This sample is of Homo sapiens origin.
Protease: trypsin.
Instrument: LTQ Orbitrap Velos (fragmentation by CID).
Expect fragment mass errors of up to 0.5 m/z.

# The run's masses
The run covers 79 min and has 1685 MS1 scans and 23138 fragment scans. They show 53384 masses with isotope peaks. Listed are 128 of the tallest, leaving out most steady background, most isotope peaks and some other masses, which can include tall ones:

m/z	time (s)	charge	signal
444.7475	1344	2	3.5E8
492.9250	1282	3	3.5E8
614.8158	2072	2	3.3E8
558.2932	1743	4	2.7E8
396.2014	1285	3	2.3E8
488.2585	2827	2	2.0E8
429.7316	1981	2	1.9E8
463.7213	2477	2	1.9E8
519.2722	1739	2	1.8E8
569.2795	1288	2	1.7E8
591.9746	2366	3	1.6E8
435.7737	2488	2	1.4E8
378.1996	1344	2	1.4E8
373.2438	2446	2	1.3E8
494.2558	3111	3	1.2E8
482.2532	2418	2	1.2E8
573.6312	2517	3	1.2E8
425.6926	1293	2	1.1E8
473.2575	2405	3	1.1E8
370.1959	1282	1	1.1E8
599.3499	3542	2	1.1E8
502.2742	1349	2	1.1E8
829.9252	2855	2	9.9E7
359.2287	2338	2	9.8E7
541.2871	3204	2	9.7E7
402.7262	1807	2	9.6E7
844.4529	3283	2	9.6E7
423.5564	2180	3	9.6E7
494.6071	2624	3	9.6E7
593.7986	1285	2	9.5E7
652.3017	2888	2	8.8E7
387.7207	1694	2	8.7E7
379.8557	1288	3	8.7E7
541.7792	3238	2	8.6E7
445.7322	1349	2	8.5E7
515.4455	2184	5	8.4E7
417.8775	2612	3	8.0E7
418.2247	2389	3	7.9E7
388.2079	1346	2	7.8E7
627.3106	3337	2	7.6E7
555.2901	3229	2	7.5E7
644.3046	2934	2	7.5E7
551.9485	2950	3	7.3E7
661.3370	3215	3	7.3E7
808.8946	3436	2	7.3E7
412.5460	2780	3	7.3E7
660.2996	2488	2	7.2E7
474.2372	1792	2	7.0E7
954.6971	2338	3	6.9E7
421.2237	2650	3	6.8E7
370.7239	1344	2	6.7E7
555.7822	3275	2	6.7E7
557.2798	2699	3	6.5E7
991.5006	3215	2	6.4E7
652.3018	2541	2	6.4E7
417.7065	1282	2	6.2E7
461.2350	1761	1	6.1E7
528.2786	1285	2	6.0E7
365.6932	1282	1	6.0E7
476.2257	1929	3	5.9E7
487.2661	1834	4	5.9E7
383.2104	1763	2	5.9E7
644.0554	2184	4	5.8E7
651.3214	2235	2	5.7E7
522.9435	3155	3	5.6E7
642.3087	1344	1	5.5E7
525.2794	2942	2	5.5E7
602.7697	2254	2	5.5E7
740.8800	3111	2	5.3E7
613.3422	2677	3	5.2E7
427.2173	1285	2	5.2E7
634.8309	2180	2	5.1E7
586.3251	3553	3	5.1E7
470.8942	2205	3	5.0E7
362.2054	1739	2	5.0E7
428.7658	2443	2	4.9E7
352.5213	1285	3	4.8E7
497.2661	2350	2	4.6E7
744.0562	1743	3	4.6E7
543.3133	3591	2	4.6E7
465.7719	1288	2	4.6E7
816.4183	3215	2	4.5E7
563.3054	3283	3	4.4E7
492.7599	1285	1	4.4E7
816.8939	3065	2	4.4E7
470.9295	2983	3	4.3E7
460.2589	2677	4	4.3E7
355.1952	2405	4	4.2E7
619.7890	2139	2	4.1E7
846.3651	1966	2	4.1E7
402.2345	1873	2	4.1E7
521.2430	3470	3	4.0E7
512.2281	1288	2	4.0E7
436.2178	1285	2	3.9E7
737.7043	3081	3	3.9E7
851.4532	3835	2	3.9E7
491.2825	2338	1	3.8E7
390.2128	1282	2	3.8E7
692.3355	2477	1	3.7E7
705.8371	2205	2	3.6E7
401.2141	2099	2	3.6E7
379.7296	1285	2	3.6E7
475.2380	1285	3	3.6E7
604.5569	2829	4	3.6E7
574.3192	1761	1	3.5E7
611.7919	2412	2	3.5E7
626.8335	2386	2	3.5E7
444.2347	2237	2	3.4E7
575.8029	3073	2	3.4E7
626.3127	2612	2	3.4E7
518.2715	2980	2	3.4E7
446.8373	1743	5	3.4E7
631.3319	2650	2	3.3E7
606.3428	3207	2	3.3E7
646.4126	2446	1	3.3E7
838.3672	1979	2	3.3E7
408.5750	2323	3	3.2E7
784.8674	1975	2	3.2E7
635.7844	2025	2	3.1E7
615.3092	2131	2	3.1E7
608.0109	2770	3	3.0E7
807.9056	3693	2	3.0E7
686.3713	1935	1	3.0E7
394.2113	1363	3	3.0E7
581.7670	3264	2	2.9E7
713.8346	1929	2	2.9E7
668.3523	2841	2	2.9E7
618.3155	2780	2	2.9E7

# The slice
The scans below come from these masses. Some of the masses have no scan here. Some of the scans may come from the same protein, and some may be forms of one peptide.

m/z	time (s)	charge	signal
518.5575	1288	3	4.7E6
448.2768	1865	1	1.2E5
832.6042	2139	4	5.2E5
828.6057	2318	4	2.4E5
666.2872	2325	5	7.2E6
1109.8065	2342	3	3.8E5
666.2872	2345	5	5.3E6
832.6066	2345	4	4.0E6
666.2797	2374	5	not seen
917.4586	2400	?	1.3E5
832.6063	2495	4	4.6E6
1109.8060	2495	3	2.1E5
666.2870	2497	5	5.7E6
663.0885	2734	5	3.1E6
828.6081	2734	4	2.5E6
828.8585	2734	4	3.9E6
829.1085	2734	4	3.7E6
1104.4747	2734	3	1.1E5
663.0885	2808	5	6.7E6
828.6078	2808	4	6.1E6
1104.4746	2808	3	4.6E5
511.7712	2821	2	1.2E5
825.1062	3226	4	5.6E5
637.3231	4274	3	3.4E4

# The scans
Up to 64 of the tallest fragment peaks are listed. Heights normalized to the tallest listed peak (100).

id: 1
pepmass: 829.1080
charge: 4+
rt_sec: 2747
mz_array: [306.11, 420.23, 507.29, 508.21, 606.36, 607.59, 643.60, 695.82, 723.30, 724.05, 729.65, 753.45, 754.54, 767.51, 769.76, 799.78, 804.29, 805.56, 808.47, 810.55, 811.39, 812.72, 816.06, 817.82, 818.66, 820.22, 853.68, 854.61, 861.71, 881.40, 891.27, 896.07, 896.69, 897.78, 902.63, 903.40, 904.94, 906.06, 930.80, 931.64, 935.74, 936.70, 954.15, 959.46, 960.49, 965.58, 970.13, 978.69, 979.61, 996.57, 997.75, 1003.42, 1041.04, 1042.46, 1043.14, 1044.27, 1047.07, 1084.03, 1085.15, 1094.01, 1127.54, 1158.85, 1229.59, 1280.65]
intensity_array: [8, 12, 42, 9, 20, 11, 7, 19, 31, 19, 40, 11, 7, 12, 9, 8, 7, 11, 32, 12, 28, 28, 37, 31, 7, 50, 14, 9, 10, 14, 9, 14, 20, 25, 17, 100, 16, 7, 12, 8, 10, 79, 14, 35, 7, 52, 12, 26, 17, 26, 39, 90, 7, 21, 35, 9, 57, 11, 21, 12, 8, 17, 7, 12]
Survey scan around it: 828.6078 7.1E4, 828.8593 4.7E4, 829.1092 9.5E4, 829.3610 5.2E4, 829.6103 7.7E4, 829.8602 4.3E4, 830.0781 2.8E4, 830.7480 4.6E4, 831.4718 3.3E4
Peak labels: y2 +MR at 306.11, y3 +N at 420.23, y4 +S at 507.29, y5 +V at 606.36, y6 +M[+15.9949] at 753.45, y8 +DQ at 996.57, y9 +M at 1127.54, b15^2+ at 817.82, b16^2+ +S at 861.71, b17^2+ +S at 904.94, b18^2+ +F at 978.69, b19^2+ +Q at 1042.46, b21^2+ +TM at 1158.85, b17-H2O^2+ at 896.07, b20-H2O^2+ at 1084.03, y21^3+ or b22^3+ at 811.39, y7 or b8 at 881.40, y4 isotope at 508.21
Hits:
1. RGHNDGEDSLTHTDVSSFQTMDQM[+15.9949]VSNMR with an M+2 precursor (0.85)
2. RGHNDGEDSLTHTDVSSFQ[+0.9840]TMDQM[+15.9949]VSNMR with an M+1 precursor (0.05)

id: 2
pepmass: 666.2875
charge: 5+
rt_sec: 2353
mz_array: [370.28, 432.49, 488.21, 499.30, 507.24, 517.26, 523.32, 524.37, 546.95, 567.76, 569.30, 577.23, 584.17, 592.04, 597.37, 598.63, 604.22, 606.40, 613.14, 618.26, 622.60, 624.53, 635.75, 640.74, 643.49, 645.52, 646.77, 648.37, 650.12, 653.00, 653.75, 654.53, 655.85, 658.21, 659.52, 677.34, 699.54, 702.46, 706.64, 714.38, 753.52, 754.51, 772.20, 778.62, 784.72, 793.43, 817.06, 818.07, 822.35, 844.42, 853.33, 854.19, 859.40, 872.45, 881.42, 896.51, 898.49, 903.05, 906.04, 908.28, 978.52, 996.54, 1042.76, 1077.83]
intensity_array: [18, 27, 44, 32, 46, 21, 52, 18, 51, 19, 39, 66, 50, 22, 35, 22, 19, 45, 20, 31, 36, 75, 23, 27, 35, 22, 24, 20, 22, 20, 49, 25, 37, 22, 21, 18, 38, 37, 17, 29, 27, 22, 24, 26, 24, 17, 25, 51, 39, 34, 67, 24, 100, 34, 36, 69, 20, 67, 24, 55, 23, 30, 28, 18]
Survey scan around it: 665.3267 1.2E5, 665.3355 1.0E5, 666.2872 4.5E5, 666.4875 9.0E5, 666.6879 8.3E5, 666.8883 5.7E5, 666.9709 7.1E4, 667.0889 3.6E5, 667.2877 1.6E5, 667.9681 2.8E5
Peak labels: y4 at 507.24, y5 +V at 606.40, y6 +M[+15.9949] at 753.52, y8 +DQ at 996.54, b11^2+ at 592.04, b15^2+ at 818.07, b18^3+ +SSF at 653.00, b19^2+ +Q at 1042.76, b23^3+ at 859.40, b24^3+ +M[+15.9949] at 908.28, y7 or b8 at 881.42, b18^2+ or y8-H2O at 978.52
Hits:
1. RGHNDGEDSLTHTDVSSFQTM[+15.9949]DQM[+15.9949]VSNMR (0.55)
2. RGHNDGEDSLTHTDVSSFQTM[+15.9949]DQMVSNM[+15.9949]R (0.30)

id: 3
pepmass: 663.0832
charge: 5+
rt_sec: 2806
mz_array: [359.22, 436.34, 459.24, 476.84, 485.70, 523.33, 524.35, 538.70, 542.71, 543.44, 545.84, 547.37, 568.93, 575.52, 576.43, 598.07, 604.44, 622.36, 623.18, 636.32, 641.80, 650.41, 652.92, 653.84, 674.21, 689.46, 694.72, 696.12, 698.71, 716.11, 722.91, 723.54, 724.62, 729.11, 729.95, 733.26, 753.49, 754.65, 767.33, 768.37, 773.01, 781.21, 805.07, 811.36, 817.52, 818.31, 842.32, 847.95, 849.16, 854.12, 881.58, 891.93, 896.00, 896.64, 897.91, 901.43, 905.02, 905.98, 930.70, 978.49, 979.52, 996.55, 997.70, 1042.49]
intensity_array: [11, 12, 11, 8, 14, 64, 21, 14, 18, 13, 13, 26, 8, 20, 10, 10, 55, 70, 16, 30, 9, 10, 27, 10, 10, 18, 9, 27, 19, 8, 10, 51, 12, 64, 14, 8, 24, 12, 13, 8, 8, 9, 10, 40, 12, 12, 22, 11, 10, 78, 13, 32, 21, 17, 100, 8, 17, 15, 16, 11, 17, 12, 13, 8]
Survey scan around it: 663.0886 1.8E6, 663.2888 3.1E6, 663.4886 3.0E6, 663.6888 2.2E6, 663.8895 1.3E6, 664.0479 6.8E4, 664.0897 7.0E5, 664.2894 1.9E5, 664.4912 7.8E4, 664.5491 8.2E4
Peak labels: y3 +NM[+15.9949]R at 436.34, y4 +S at 523.33, y5 +V at 622.36, y6 +M at 753.49, y8 +DQ at 996.55, b17^2+ at 905.02, b19^2+ +FQ at 1042.49, b20^3+ +T at 729.11, b23^3+ +MDQ at 854.12, y8-NH3 at 979.52, y21^3+ or b22^3+ at 811.36, y7 or b8 at 881.58, b18^2+ or y8-H2O at 978.49, y4 isotope at 524.35, y5 isotope at 623.18, y6 isotope at 754.65
Hits:
1. RGHNDGEDSLTHTDVSSFQTMDQMVSNM[+15.9949]R (0.99)

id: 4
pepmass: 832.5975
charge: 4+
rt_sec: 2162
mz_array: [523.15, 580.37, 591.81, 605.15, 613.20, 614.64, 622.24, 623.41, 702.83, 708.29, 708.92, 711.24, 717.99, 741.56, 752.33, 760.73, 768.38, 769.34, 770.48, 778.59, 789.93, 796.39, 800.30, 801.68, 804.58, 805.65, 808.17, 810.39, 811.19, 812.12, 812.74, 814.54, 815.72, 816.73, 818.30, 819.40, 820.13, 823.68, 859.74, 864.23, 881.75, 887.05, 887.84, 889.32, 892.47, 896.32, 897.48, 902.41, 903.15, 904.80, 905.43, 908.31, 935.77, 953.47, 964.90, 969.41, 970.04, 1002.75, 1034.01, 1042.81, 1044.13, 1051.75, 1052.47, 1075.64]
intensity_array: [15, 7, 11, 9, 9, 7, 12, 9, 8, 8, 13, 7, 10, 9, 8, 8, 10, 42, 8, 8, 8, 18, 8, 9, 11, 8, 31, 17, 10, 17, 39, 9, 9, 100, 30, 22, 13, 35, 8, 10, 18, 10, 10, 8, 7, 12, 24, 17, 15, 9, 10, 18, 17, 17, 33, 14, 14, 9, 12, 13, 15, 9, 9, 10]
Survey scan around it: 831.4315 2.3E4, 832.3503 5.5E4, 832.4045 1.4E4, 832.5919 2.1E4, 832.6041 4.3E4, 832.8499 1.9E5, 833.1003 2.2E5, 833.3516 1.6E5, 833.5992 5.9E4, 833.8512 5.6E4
Against scan 3, the neutral mass is about 15.98 Da heavier. The peaks in common include that scan's b19^2+, y4 and y5. Shifted by that mass: scan 3's y6 to 769.34.
Peak labels: y4 at 523.15, y5 +V at 622.24, y6 +M[+15.9949] at 769.34, y7 +Q at 897.48, y21^3+ at 816.73, b5 at 580.37, b11^2+ at 591.81, b14^2+ +HTD at 768.38, b19^2+ at 1042.81, b26^3+ at 964.90, y6 isotope at 770.48
Hits:
1. RGHNDGEDSLTHTDVSSFQTMDQM[+15.9949]VSNM[+15.9949]R (0.90)
2. RGHNDGEDSLTHTDVSSFQTM[+15.9949]DQMVSNM[+15.9949]R (0.05)

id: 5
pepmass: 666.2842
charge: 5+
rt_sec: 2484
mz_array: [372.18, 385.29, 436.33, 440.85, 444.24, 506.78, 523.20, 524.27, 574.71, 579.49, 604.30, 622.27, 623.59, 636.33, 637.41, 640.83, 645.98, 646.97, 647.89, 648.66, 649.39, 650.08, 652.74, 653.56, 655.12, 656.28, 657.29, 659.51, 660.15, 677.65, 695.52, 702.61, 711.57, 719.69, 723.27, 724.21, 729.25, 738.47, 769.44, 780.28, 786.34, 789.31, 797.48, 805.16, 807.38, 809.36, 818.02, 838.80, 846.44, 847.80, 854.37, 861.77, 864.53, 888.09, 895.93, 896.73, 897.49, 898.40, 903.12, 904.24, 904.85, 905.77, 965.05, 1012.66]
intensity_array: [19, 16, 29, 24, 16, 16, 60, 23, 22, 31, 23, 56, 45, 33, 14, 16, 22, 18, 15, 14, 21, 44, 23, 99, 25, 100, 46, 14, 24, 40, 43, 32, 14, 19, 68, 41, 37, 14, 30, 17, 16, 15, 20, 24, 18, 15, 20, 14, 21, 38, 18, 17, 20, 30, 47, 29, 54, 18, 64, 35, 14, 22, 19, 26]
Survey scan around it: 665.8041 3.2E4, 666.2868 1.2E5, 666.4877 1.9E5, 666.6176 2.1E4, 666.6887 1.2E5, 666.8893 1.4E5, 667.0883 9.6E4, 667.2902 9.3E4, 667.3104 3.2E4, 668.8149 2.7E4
Same neutral mass as scan 4, in a different charge state, but 5 min later. Shared peaks include scan 4's y4, y5, y6 and y7.
Peak labels: y3 +NM[+15.9949]R at 436.33, y4 +S at 523.20, y5 +V at 622.27, y6 +M[+15.9949] at 769.44, y7 +Q at 897.49, y8 +D at 1012.66, y14^2+ at 847.80, b15^2+ at 818.02, b16^2+ +S at 861.77, b19^3+ +SFQ at 695.52, b20^3+ +T at 729.25, b24^3+ at 903.12, y4 isotope at 524.27, y7 isotope at 898.40
Hits:
1. RGHNDGEDSLTHTDVSSFQTMDQM[+15.9949]VSNM[+15.9949]R (0.98)

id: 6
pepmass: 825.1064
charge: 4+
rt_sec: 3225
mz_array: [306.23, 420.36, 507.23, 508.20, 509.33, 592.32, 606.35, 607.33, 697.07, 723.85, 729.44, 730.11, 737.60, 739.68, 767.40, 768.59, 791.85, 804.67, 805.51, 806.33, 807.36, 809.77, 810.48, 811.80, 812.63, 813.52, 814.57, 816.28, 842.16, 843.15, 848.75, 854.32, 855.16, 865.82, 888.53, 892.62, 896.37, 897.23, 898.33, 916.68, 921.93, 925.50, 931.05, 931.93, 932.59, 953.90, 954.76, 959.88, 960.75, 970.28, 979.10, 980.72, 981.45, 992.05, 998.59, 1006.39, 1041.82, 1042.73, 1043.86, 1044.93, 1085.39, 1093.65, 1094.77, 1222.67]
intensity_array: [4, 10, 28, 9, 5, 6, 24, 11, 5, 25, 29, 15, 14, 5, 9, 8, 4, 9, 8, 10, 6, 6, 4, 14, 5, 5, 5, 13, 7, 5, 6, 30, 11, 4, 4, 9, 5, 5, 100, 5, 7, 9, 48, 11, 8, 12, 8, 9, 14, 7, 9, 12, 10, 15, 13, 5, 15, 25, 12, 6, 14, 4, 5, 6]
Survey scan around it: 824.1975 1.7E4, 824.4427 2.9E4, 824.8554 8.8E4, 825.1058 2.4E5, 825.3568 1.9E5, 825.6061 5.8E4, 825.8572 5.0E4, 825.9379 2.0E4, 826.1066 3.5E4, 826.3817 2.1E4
Peak labels: y2 +MR at 306.23, y3 +N at 420.36, y4 +S at 507.23, y5 +V at 606.35, y6 +M at 737.60, b7 at 767.40, b18^2+ at 979.10, b22^3+ at 811.80, b23^3+ +Q at 854.32, b25^3+ +MV at 931.05, y8 or y17-NH3^2+ at 980.72, b28^3+ or y28-H2O^3+ at 1041.82, y4 isotope at 508.20, y5 isotope at 607.33
Hits:
1. RGHN[+0.9840]DGEDSLTHTDVSSFQTMDQMVSNMR with an M+1 precursor (0.85)

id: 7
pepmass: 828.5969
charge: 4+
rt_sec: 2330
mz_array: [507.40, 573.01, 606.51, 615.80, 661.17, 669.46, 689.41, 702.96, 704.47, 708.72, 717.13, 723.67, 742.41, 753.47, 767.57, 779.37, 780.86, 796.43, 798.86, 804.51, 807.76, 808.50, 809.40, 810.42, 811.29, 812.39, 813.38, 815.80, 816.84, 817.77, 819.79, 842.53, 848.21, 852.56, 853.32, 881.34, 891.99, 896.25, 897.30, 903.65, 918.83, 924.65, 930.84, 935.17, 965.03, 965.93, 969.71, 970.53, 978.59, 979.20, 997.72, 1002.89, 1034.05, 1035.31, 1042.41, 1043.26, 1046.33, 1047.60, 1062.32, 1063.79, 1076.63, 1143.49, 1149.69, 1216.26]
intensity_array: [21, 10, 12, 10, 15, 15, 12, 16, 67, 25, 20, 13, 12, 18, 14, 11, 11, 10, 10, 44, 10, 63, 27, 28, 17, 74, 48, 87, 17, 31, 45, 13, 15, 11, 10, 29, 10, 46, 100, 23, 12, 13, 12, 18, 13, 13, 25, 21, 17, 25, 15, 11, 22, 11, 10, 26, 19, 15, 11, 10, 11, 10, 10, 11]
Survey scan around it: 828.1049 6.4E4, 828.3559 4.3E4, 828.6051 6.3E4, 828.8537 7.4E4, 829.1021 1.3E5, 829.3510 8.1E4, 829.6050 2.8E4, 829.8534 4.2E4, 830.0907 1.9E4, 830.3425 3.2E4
Against scan 4, the neutral mass is about 16.00 Da lighter. The peaks in common include that scan's b19^2+. Shifted by that mass: that scan's y4 to 507.40, y5 to 606.51, y6 to 753.47.
Peak labels: y4 at 507.40, y5 +V at 606.51, y6 +M[+15.9949] at 753.47, b15^2+ at 817.77, b19^2+ at 1042.41, b8 or y7 at 881.34, y21^2+ or b22^2+ at 1216.26
Hits:
1. RGHNDGEDSLTHTDVSSFQTMDQM[+15.9949]VSNMR (0.70)
2. RGHNDGEDSLTHTDVSSFQTM[+15.9949]DQMVSNMR (0.10)
3. RGHNDGEDSLTHTDVSSFQTMDQMVSNM[+15.9949]R (0.05)

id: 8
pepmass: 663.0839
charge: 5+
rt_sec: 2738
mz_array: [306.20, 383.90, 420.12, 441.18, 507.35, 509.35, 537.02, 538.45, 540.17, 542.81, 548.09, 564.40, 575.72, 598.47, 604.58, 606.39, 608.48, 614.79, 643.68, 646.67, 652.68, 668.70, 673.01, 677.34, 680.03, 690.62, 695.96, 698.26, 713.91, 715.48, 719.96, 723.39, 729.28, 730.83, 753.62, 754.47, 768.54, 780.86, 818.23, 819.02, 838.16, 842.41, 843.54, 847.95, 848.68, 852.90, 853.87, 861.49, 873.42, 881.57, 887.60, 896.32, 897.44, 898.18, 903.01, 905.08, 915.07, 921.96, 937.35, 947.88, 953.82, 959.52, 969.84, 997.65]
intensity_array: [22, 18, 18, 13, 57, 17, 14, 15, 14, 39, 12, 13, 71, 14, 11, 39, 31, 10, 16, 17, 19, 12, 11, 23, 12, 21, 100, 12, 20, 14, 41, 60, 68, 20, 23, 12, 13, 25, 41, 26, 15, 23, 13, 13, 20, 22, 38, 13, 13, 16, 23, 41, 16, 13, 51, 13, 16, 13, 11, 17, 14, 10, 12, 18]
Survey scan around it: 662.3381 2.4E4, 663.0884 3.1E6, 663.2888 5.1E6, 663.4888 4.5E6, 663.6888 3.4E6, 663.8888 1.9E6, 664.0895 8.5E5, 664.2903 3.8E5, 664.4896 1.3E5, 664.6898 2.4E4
Peak labels: y2 +MR at 306.20, y3 +N at 420.12, y4 +S at 507.35, y5 +V at 606.39, b7^2+ at 383.90, b14^2+ at 768.54, b15^2+ +V at 818.23, b16^2+ +S at 861.49, b17^2+ +S at 905.08, b20^3+ +FQT at 729.28, b24^3+ at 903.01
Hits:
1. RGHNDGEDSLTHTDVSSFQTM[+15.9949]DQMVSNMR (0.45)
2. RGHNDGEDSLTHTDVSSFQTMDQM[+15.9949]VSNMR (0.45)

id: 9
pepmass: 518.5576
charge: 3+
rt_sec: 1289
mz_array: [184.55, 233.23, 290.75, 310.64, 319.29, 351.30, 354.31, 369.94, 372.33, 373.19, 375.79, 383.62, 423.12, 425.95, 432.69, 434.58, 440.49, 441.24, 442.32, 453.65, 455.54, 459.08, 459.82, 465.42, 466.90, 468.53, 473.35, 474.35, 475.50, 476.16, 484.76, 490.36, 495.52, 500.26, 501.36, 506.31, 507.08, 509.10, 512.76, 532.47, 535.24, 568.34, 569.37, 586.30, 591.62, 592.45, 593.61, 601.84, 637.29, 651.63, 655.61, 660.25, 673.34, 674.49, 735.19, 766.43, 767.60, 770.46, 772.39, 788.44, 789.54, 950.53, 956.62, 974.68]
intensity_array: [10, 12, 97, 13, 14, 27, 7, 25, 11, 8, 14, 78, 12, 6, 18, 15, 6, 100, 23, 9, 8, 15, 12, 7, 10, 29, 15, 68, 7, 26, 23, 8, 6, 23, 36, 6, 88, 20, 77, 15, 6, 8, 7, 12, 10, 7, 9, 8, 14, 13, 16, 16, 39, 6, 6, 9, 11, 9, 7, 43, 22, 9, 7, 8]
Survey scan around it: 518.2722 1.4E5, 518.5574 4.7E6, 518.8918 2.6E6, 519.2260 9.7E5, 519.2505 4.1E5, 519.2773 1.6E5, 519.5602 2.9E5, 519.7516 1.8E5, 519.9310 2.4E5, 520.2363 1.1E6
Peak labels: y3 +HTD at 372.33, y4 +T at 473.35, y5 +L at 586.30, y6 +S at 673.34, y7 +D at 788.44, y9 +GE at 974.68, y13^3+ at 466.90, b3 +RGH at 351.30, b4 +N at 465.42, b4^2+ at 233.23, b5^2+ +D at 290.75, b6 +G at 637.29, b6^2+ at 319.29, b7 +E at 766.43, b7^2+ at 383.62, b8^2+ +D at 441.24, b9^2+ +S at 484.76, b12^2+ +LTH at 660.25, b13^3+ +T at 474.35, y3-H2O at 354.31, y5-H2O at 568.34, b10-H2O^2+ at 532.47, precursor-H2O^3+ at 512.76, y6 isotope at 674.49, y7 isotope at 789.54
Hits:
1. RGHNDGEDSLTHTD (0.99)

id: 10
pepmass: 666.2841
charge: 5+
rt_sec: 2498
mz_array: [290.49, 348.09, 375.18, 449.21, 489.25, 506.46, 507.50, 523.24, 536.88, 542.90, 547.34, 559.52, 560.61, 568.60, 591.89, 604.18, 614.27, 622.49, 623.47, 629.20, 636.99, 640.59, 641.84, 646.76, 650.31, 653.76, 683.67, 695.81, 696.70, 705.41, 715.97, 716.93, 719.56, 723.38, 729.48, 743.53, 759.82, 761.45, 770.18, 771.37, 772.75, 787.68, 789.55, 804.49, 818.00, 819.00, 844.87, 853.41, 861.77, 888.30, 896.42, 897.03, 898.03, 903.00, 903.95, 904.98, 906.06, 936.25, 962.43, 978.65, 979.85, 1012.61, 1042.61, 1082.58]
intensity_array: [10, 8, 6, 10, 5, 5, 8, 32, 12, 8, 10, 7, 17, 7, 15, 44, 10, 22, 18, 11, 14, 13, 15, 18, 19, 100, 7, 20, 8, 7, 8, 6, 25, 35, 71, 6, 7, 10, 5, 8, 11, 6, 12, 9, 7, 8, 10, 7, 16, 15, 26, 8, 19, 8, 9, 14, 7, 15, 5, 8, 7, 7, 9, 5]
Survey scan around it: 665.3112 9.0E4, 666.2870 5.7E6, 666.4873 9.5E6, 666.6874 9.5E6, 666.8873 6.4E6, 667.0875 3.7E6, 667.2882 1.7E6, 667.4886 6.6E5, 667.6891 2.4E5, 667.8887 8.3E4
Same precursor as scan 5 and at about the same time. Recurring here: scan 5's b15^2+, b16^2+, b20^3+, b24^3+, y4, y5 and y8.
Peak labels: y4 at 523.24, y5 +V at 622.49, y7^2+ +QM[+15.9949] at 449.21, y8 +D at 1012.61, y15^2+ at 897.03, y23^3+ at 898.03, b11^2+ at 591.89, b15^2+ at 818.00, b16^2+ +S at 861.77, b17^2+ +S at 904.98, b18^2+ +F at 978.65, b19^2+ +Q at 1042.61, b20^3+ +T at 729.48, b24^3+ at 903.00
Hits:
1. RGHNDGEDSLTHTDVSSFQTMDQM[+15.9949]VSNM[+15.9949]R (0.90)
2. RGHNDGEDSLTHTDVSSFQTM[+15.9949]DQMVSNM[+15.9949]R (0.05)

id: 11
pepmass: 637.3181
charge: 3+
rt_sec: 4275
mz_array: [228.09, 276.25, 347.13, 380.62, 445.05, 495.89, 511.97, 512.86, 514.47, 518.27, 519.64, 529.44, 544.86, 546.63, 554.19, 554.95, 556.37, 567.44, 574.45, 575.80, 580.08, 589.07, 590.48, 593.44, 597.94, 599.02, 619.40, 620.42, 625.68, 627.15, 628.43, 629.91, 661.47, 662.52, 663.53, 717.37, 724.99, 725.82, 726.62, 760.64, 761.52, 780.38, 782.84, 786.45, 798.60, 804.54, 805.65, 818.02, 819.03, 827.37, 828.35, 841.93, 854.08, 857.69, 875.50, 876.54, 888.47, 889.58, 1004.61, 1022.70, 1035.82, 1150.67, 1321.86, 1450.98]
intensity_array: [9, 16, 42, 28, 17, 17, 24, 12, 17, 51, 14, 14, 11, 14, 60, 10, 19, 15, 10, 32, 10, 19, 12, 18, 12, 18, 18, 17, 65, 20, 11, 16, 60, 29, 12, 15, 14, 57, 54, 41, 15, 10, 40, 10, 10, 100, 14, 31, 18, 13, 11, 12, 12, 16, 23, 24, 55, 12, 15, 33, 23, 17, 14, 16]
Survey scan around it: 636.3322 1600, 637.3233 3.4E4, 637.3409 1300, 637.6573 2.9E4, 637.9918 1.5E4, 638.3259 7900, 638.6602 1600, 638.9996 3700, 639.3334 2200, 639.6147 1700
Peak labels: y10^2+ at 574.45, y13^2+ +KSS at 725.82, b15^2+ at 818.02, b5 or y5 at 589.07, y12^2+ or b12^2+ at 661.47
Hits:
1. TMVEKSSIDENSISLEK (0.65)

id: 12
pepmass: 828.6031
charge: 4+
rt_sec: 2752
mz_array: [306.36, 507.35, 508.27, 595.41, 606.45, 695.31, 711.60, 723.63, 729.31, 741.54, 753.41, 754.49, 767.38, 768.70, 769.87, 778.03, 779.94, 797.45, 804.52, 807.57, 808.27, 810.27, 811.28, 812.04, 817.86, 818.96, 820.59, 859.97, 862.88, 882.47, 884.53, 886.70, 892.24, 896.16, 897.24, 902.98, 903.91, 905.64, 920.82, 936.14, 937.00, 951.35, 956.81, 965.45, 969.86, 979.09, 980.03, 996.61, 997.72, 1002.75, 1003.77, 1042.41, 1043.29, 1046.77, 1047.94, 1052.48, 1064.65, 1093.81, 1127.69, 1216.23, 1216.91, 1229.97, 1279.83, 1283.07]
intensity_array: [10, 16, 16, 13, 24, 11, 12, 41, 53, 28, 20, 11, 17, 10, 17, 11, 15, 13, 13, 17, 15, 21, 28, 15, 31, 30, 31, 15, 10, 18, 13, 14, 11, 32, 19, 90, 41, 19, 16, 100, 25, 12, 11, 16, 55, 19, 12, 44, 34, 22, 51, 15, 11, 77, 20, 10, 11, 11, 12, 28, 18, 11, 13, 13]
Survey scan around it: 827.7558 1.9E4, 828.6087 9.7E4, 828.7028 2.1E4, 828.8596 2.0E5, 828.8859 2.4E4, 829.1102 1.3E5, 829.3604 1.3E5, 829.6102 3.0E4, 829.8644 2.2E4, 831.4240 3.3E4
The same neutral mass as scan 3, at another charge. A modification may sit on another residue here, which would move the fragments between the two sites. Shared peaks include that scan's b20^3+, y6 and y8.
Peak labels: y2 +MR at 306.36, y4 +SN at 507.35, y5 +V at 606.45, y6 +M[+15.9949] at 753.41, y8 +DQ at 996.61, y9 +M at 1127.69, b14^2+ at 768.70, b15^2+ +V at 817.86, b20^3+ at 729.31, b24^3+ at 902.98, b25^3+ +V at 936.14, b28^3+ +SNM at 1046.77, b17-H2O^2+ at 896.16, b22^3+ or y21^3+ at 811.28, b22^2+ or y21^2+ at 1216.23, y6 isotope at 754.49, y8 isotope at 997.72
Hits:
1. RGHNDGEDSLTHTDVSSFQTMDQM[+15.9949]VSNMR (0.85)

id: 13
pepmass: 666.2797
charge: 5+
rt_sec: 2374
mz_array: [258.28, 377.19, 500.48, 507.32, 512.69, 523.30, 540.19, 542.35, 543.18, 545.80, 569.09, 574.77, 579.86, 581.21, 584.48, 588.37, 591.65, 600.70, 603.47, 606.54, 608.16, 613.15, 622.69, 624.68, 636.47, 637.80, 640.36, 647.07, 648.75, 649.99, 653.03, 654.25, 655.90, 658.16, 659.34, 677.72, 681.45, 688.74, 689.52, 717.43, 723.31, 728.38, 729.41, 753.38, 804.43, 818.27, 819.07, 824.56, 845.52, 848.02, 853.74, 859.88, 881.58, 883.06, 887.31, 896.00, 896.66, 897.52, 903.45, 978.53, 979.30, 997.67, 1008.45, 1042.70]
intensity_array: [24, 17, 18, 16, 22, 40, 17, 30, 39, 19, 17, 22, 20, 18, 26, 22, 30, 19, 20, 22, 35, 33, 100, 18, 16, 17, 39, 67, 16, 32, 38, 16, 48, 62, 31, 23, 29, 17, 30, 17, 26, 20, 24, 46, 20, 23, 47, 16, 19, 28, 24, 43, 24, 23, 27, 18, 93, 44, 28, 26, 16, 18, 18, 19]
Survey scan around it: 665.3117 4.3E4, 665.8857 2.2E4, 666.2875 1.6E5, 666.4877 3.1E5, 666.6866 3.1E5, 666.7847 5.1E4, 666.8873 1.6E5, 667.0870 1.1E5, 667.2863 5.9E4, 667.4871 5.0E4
Peak labels: y4 at 507.32, y6 +M[+15.9949]V at 753.38, y6^2+ at 377.19, b18^3+ at 653.03, b19^2+ +Q at 1042.70, y5-H2O at 588.37, b17-H2O^2+ at 896.00, y7 or b8 at 881.58
Hits:
1. RGHNDGEDSLTHTDVSSFQTM[+15.9949]DQM[+15.9949]VSNMR (0.55)
2. RGHNDGEDSLTHTDVSSFQTM[+15.9949]DQMVSNM[+15.9949]R (0.40)

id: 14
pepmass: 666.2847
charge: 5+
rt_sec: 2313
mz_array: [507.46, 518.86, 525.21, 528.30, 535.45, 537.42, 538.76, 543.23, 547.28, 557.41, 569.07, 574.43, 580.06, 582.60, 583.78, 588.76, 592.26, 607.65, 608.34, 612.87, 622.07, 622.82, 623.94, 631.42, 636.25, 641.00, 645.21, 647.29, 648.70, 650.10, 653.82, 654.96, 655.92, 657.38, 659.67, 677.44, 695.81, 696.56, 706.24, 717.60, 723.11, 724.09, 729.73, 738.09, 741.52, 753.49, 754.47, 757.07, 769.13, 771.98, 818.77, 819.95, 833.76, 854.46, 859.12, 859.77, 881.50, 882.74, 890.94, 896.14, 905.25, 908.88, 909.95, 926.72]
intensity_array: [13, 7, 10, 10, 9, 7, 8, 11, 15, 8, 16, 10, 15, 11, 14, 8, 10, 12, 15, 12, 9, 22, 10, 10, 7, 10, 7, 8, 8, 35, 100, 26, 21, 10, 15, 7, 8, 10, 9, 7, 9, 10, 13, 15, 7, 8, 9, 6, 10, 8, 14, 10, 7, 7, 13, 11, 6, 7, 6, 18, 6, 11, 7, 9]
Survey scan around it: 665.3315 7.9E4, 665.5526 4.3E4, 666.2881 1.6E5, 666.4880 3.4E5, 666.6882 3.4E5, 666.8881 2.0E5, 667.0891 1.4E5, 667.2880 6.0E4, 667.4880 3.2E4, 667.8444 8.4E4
Peak labels: y6 at 753.49
Hits:
1. RGHNDGEDSLTHTDVSSFQTM[+15.9949]DQM[+15.9949]VSNMR (0.55)
2. RGHNDGEDSLTHTDVSSFQTM[+15.9949]DQMVSNM[+15.9949]R (0.25)
3. RGHNDGEDSLTHTDVSSFQTMDQM[+15.9949]VSNM[+15.9949]R (0.05)

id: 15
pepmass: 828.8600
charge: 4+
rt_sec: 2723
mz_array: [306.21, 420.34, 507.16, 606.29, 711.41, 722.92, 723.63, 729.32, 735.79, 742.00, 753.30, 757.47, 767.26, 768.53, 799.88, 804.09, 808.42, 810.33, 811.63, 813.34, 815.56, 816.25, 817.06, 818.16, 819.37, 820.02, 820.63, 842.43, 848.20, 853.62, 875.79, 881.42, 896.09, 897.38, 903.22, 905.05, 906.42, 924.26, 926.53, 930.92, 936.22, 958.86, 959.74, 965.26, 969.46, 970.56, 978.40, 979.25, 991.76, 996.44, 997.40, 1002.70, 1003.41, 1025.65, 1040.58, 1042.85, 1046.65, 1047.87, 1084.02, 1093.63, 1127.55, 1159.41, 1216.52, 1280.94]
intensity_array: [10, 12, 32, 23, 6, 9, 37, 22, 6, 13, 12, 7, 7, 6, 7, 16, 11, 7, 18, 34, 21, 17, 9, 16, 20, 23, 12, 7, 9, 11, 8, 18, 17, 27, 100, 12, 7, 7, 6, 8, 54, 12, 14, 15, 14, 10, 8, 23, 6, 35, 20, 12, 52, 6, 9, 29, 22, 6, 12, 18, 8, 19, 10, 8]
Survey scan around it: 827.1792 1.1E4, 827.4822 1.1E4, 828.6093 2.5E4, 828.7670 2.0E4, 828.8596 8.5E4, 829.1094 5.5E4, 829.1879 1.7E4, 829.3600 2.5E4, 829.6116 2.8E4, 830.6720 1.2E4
Compared with scan 12, this peptide measures about 1.03 Da heavier. Recurring here: that scan's b24^3+, b25^3+, y2, y4, y5, y6, y8 and y9.
Peak labels: y2 +MR at 306.21, y3 +N at 420.34, y4 +S at 507.16, y5 +V at 606.29, y6 +M[+15.9949] at 753.30, y7 +Q at 881.42, y8 +D at 996.44, y9 +M at 1127.55, b7 at 767.26, b9 +DS at 969.46, b13^2+ at 711.41, b19^2+ at 1042.85, b20^2+ +T at 1093.63, b21^2+ +M at 1159.41, b23^2+ +DQ at 1280.94, b24^3+ +M[+15.9949] at 903.22, b25^3+ +V at 936.22, b26^3+ +S at 965.26, b27^3+ +N at 1003.41, y8-H2O at 978.40, b18^2+ or y8-NH3 at 979.25, b22^2+ or y21^2+ at 1216.52, b9 isotope at 970.56, y8 isotope at 997.40
Hits:
1. RGHN[+0.9840]DGEDSLTHTDVSSFQTMDQM[+15.9949]VSNMR (0.70)
2. RGHNDGEDSLTHTDVSSFQ[+0.9840]TMDQM[+15.9949]VSNMR (0.10)

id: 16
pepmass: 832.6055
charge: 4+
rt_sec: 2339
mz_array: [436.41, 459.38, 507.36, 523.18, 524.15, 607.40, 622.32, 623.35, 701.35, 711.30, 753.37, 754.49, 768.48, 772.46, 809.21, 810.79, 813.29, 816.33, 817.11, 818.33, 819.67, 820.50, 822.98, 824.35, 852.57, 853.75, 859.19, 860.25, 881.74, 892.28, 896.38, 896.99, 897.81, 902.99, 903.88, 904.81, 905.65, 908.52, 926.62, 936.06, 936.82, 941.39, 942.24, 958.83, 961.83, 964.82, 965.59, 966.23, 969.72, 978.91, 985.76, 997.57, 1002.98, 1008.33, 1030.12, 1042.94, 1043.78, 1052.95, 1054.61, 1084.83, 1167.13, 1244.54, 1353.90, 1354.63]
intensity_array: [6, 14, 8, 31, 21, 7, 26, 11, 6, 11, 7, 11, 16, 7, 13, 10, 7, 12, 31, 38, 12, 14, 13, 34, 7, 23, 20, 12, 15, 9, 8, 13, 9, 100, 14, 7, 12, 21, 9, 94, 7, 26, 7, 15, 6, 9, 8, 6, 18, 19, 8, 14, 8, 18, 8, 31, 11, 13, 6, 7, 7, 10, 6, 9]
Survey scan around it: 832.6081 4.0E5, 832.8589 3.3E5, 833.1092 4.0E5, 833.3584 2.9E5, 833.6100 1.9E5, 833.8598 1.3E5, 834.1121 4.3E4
Same neutral mass as scan 5, in a different charge state, but 2 min earlier. A modification may sit on another residue here, which would move the fragments between the two sites. Shared peaks include scan 5's b15^2+, b24^3+, y3, y4 and y5.
Peak labels: y3 +NM[+15.9949]R at 436.41, y4 +S at 523.18, y5 +V at 622.32, y6 +M at 753.37, y10 at 1244.54, y15^2+ at 896.99, b13^2+ at 711.30, b14^2+ +D at 768.48, b15^2+ +V at 818.33, b18^2+ +SSF at 978.91, b19^2+ +Q at 1042.94, b24^2+ at 1353.90, b24^3+ at 902.99, b25^3+ +V at 936.06, y11-H2O at 1354.63, b15-H2O^2+ at 809.21, b16-H2O^2+ at 852.57, b18-H2O^2+ at 969.72, y7 or b8 at 881.74, y5 isotope at 623.35
Hits:
1. RGHNDGEDSLTHTDVSSFQTM[+15.9949]DQMVSNM[+15.9949]R (0.85)
2. RGHNDGEDSLTHTDVSSFQTMDQM[+15.9949]VSNM[+15.9949]R (0.10)

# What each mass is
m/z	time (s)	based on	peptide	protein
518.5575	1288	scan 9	RGHNDGEDSLTHTD	MLF1
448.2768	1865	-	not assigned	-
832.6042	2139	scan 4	RGHNDGEDSLTHTDVSSFQTMDQM[+15.9949]VSNM[+15.9949]R (site uncertain)	MLF1
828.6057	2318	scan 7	RGHNDGEDSLTHTDVSSFQTMDQM[+15.9949]VSNMR (site uncertain)	MLF1
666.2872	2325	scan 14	RGHNDGEDSLTHTDVSSFQTM[+15.9949]DQM[+15.9949]VSNMR (site uncertain)	MLF1
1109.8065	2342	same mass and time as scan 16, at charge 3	RGHNDGEDSLTHTDVSSFQTM[+15.9949]DQMVSNM[+15.9949]R (site uncertain)	MLF1
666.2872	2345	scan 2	RGHNDGEDSLTHTDVSSFQTM[+15.9949]DQM[+15.9949]VSNMR (site uncertain)	MLF1
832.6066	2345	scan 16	RGHNDGEDSLTHTDVSSFQTM[+15.9949]DQMVSNM[+15.9949]R (site uncertain)	MLF1
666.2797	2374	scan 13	RGHNDGEDSLTHTDVSSFQTM[+15.9949]DQM[+15.9949]VSNMR (site uncertain)	MLF1
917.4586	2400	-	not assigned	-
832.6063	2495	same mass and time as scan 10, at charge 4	RGHNDGEDSLTHTDVSSFQTMDQM[+15.9949]VSNM[+15.9949]R (site uncertain)	MLF1
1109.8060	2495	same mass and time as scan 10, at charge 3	RGHNDGEDSLTHTDVSSFQTMDQM[+15.9949]VSNM[+15.9949]R (site uncertain)	MLF1
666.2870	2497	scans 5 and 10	RGHNDGEDSLTHTDVSSFQTMDQM[+15.9949]VSNM[+15.9949]R	MLF1
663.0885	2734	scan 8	RGHNDGEDSLTHTDVSSFQTM[+15.9949]DQMVSNMR (site uncertain)	MLF1
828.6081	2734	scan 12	RGHNDGEDSLTHTDVSSFQTMDQM[+15.9949]VSNMR	MLF1
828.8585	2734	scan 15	RGHN[+0.9840]DGEDSLTHTDVSSFQTMDQM[+15.9949]VSNMR (site uncertain)	MLF1
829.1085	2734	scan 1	RGHNDGEDSLTHTDVSSFQTMDQM[+15.9949]VSNMR with an M+2 precursor	MLF1
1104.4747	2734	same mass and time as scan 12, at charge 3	RGHNDGEDSLTHTDVSSFQTMDQM[+15.9949]VSNMR	MLF1
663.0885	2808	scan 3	RGHNDGEDSLTHTDVSSFQTMDQMVSNM[+15.9949]R	MLF1
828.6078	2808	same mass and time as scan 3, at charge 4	RGHNDGEDSLTHTDVSSFQTMDQMVSNM[+15.9949]R	MLF1
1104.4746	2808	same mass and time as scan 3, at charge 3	RGHNDGEDSLTHTDVSSFQTMDQMVSNM[+15.9949]R	MLF1
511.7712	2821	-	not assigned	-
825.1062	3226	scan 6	RGHN[+0.9840]DGEDSLTHTDVSSFQTMDQMVSNMR with an M+1 precursor	MLF1
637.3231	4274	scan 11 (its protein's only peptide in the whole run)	TMVEKSSIDENSISLEK (uncertain)	TTN, if the peptide is right (rests on one peptide)

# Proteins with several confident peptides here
- Scans 1, 2, 3, 4, 5, 6, 7, 8, 9, 10, 12, 13, 14, 15 and 16: 2 peptides of Myeloid leukemia factor 1 (MLF1, P58340). These scans cover residues 55-83 of its 268 residues.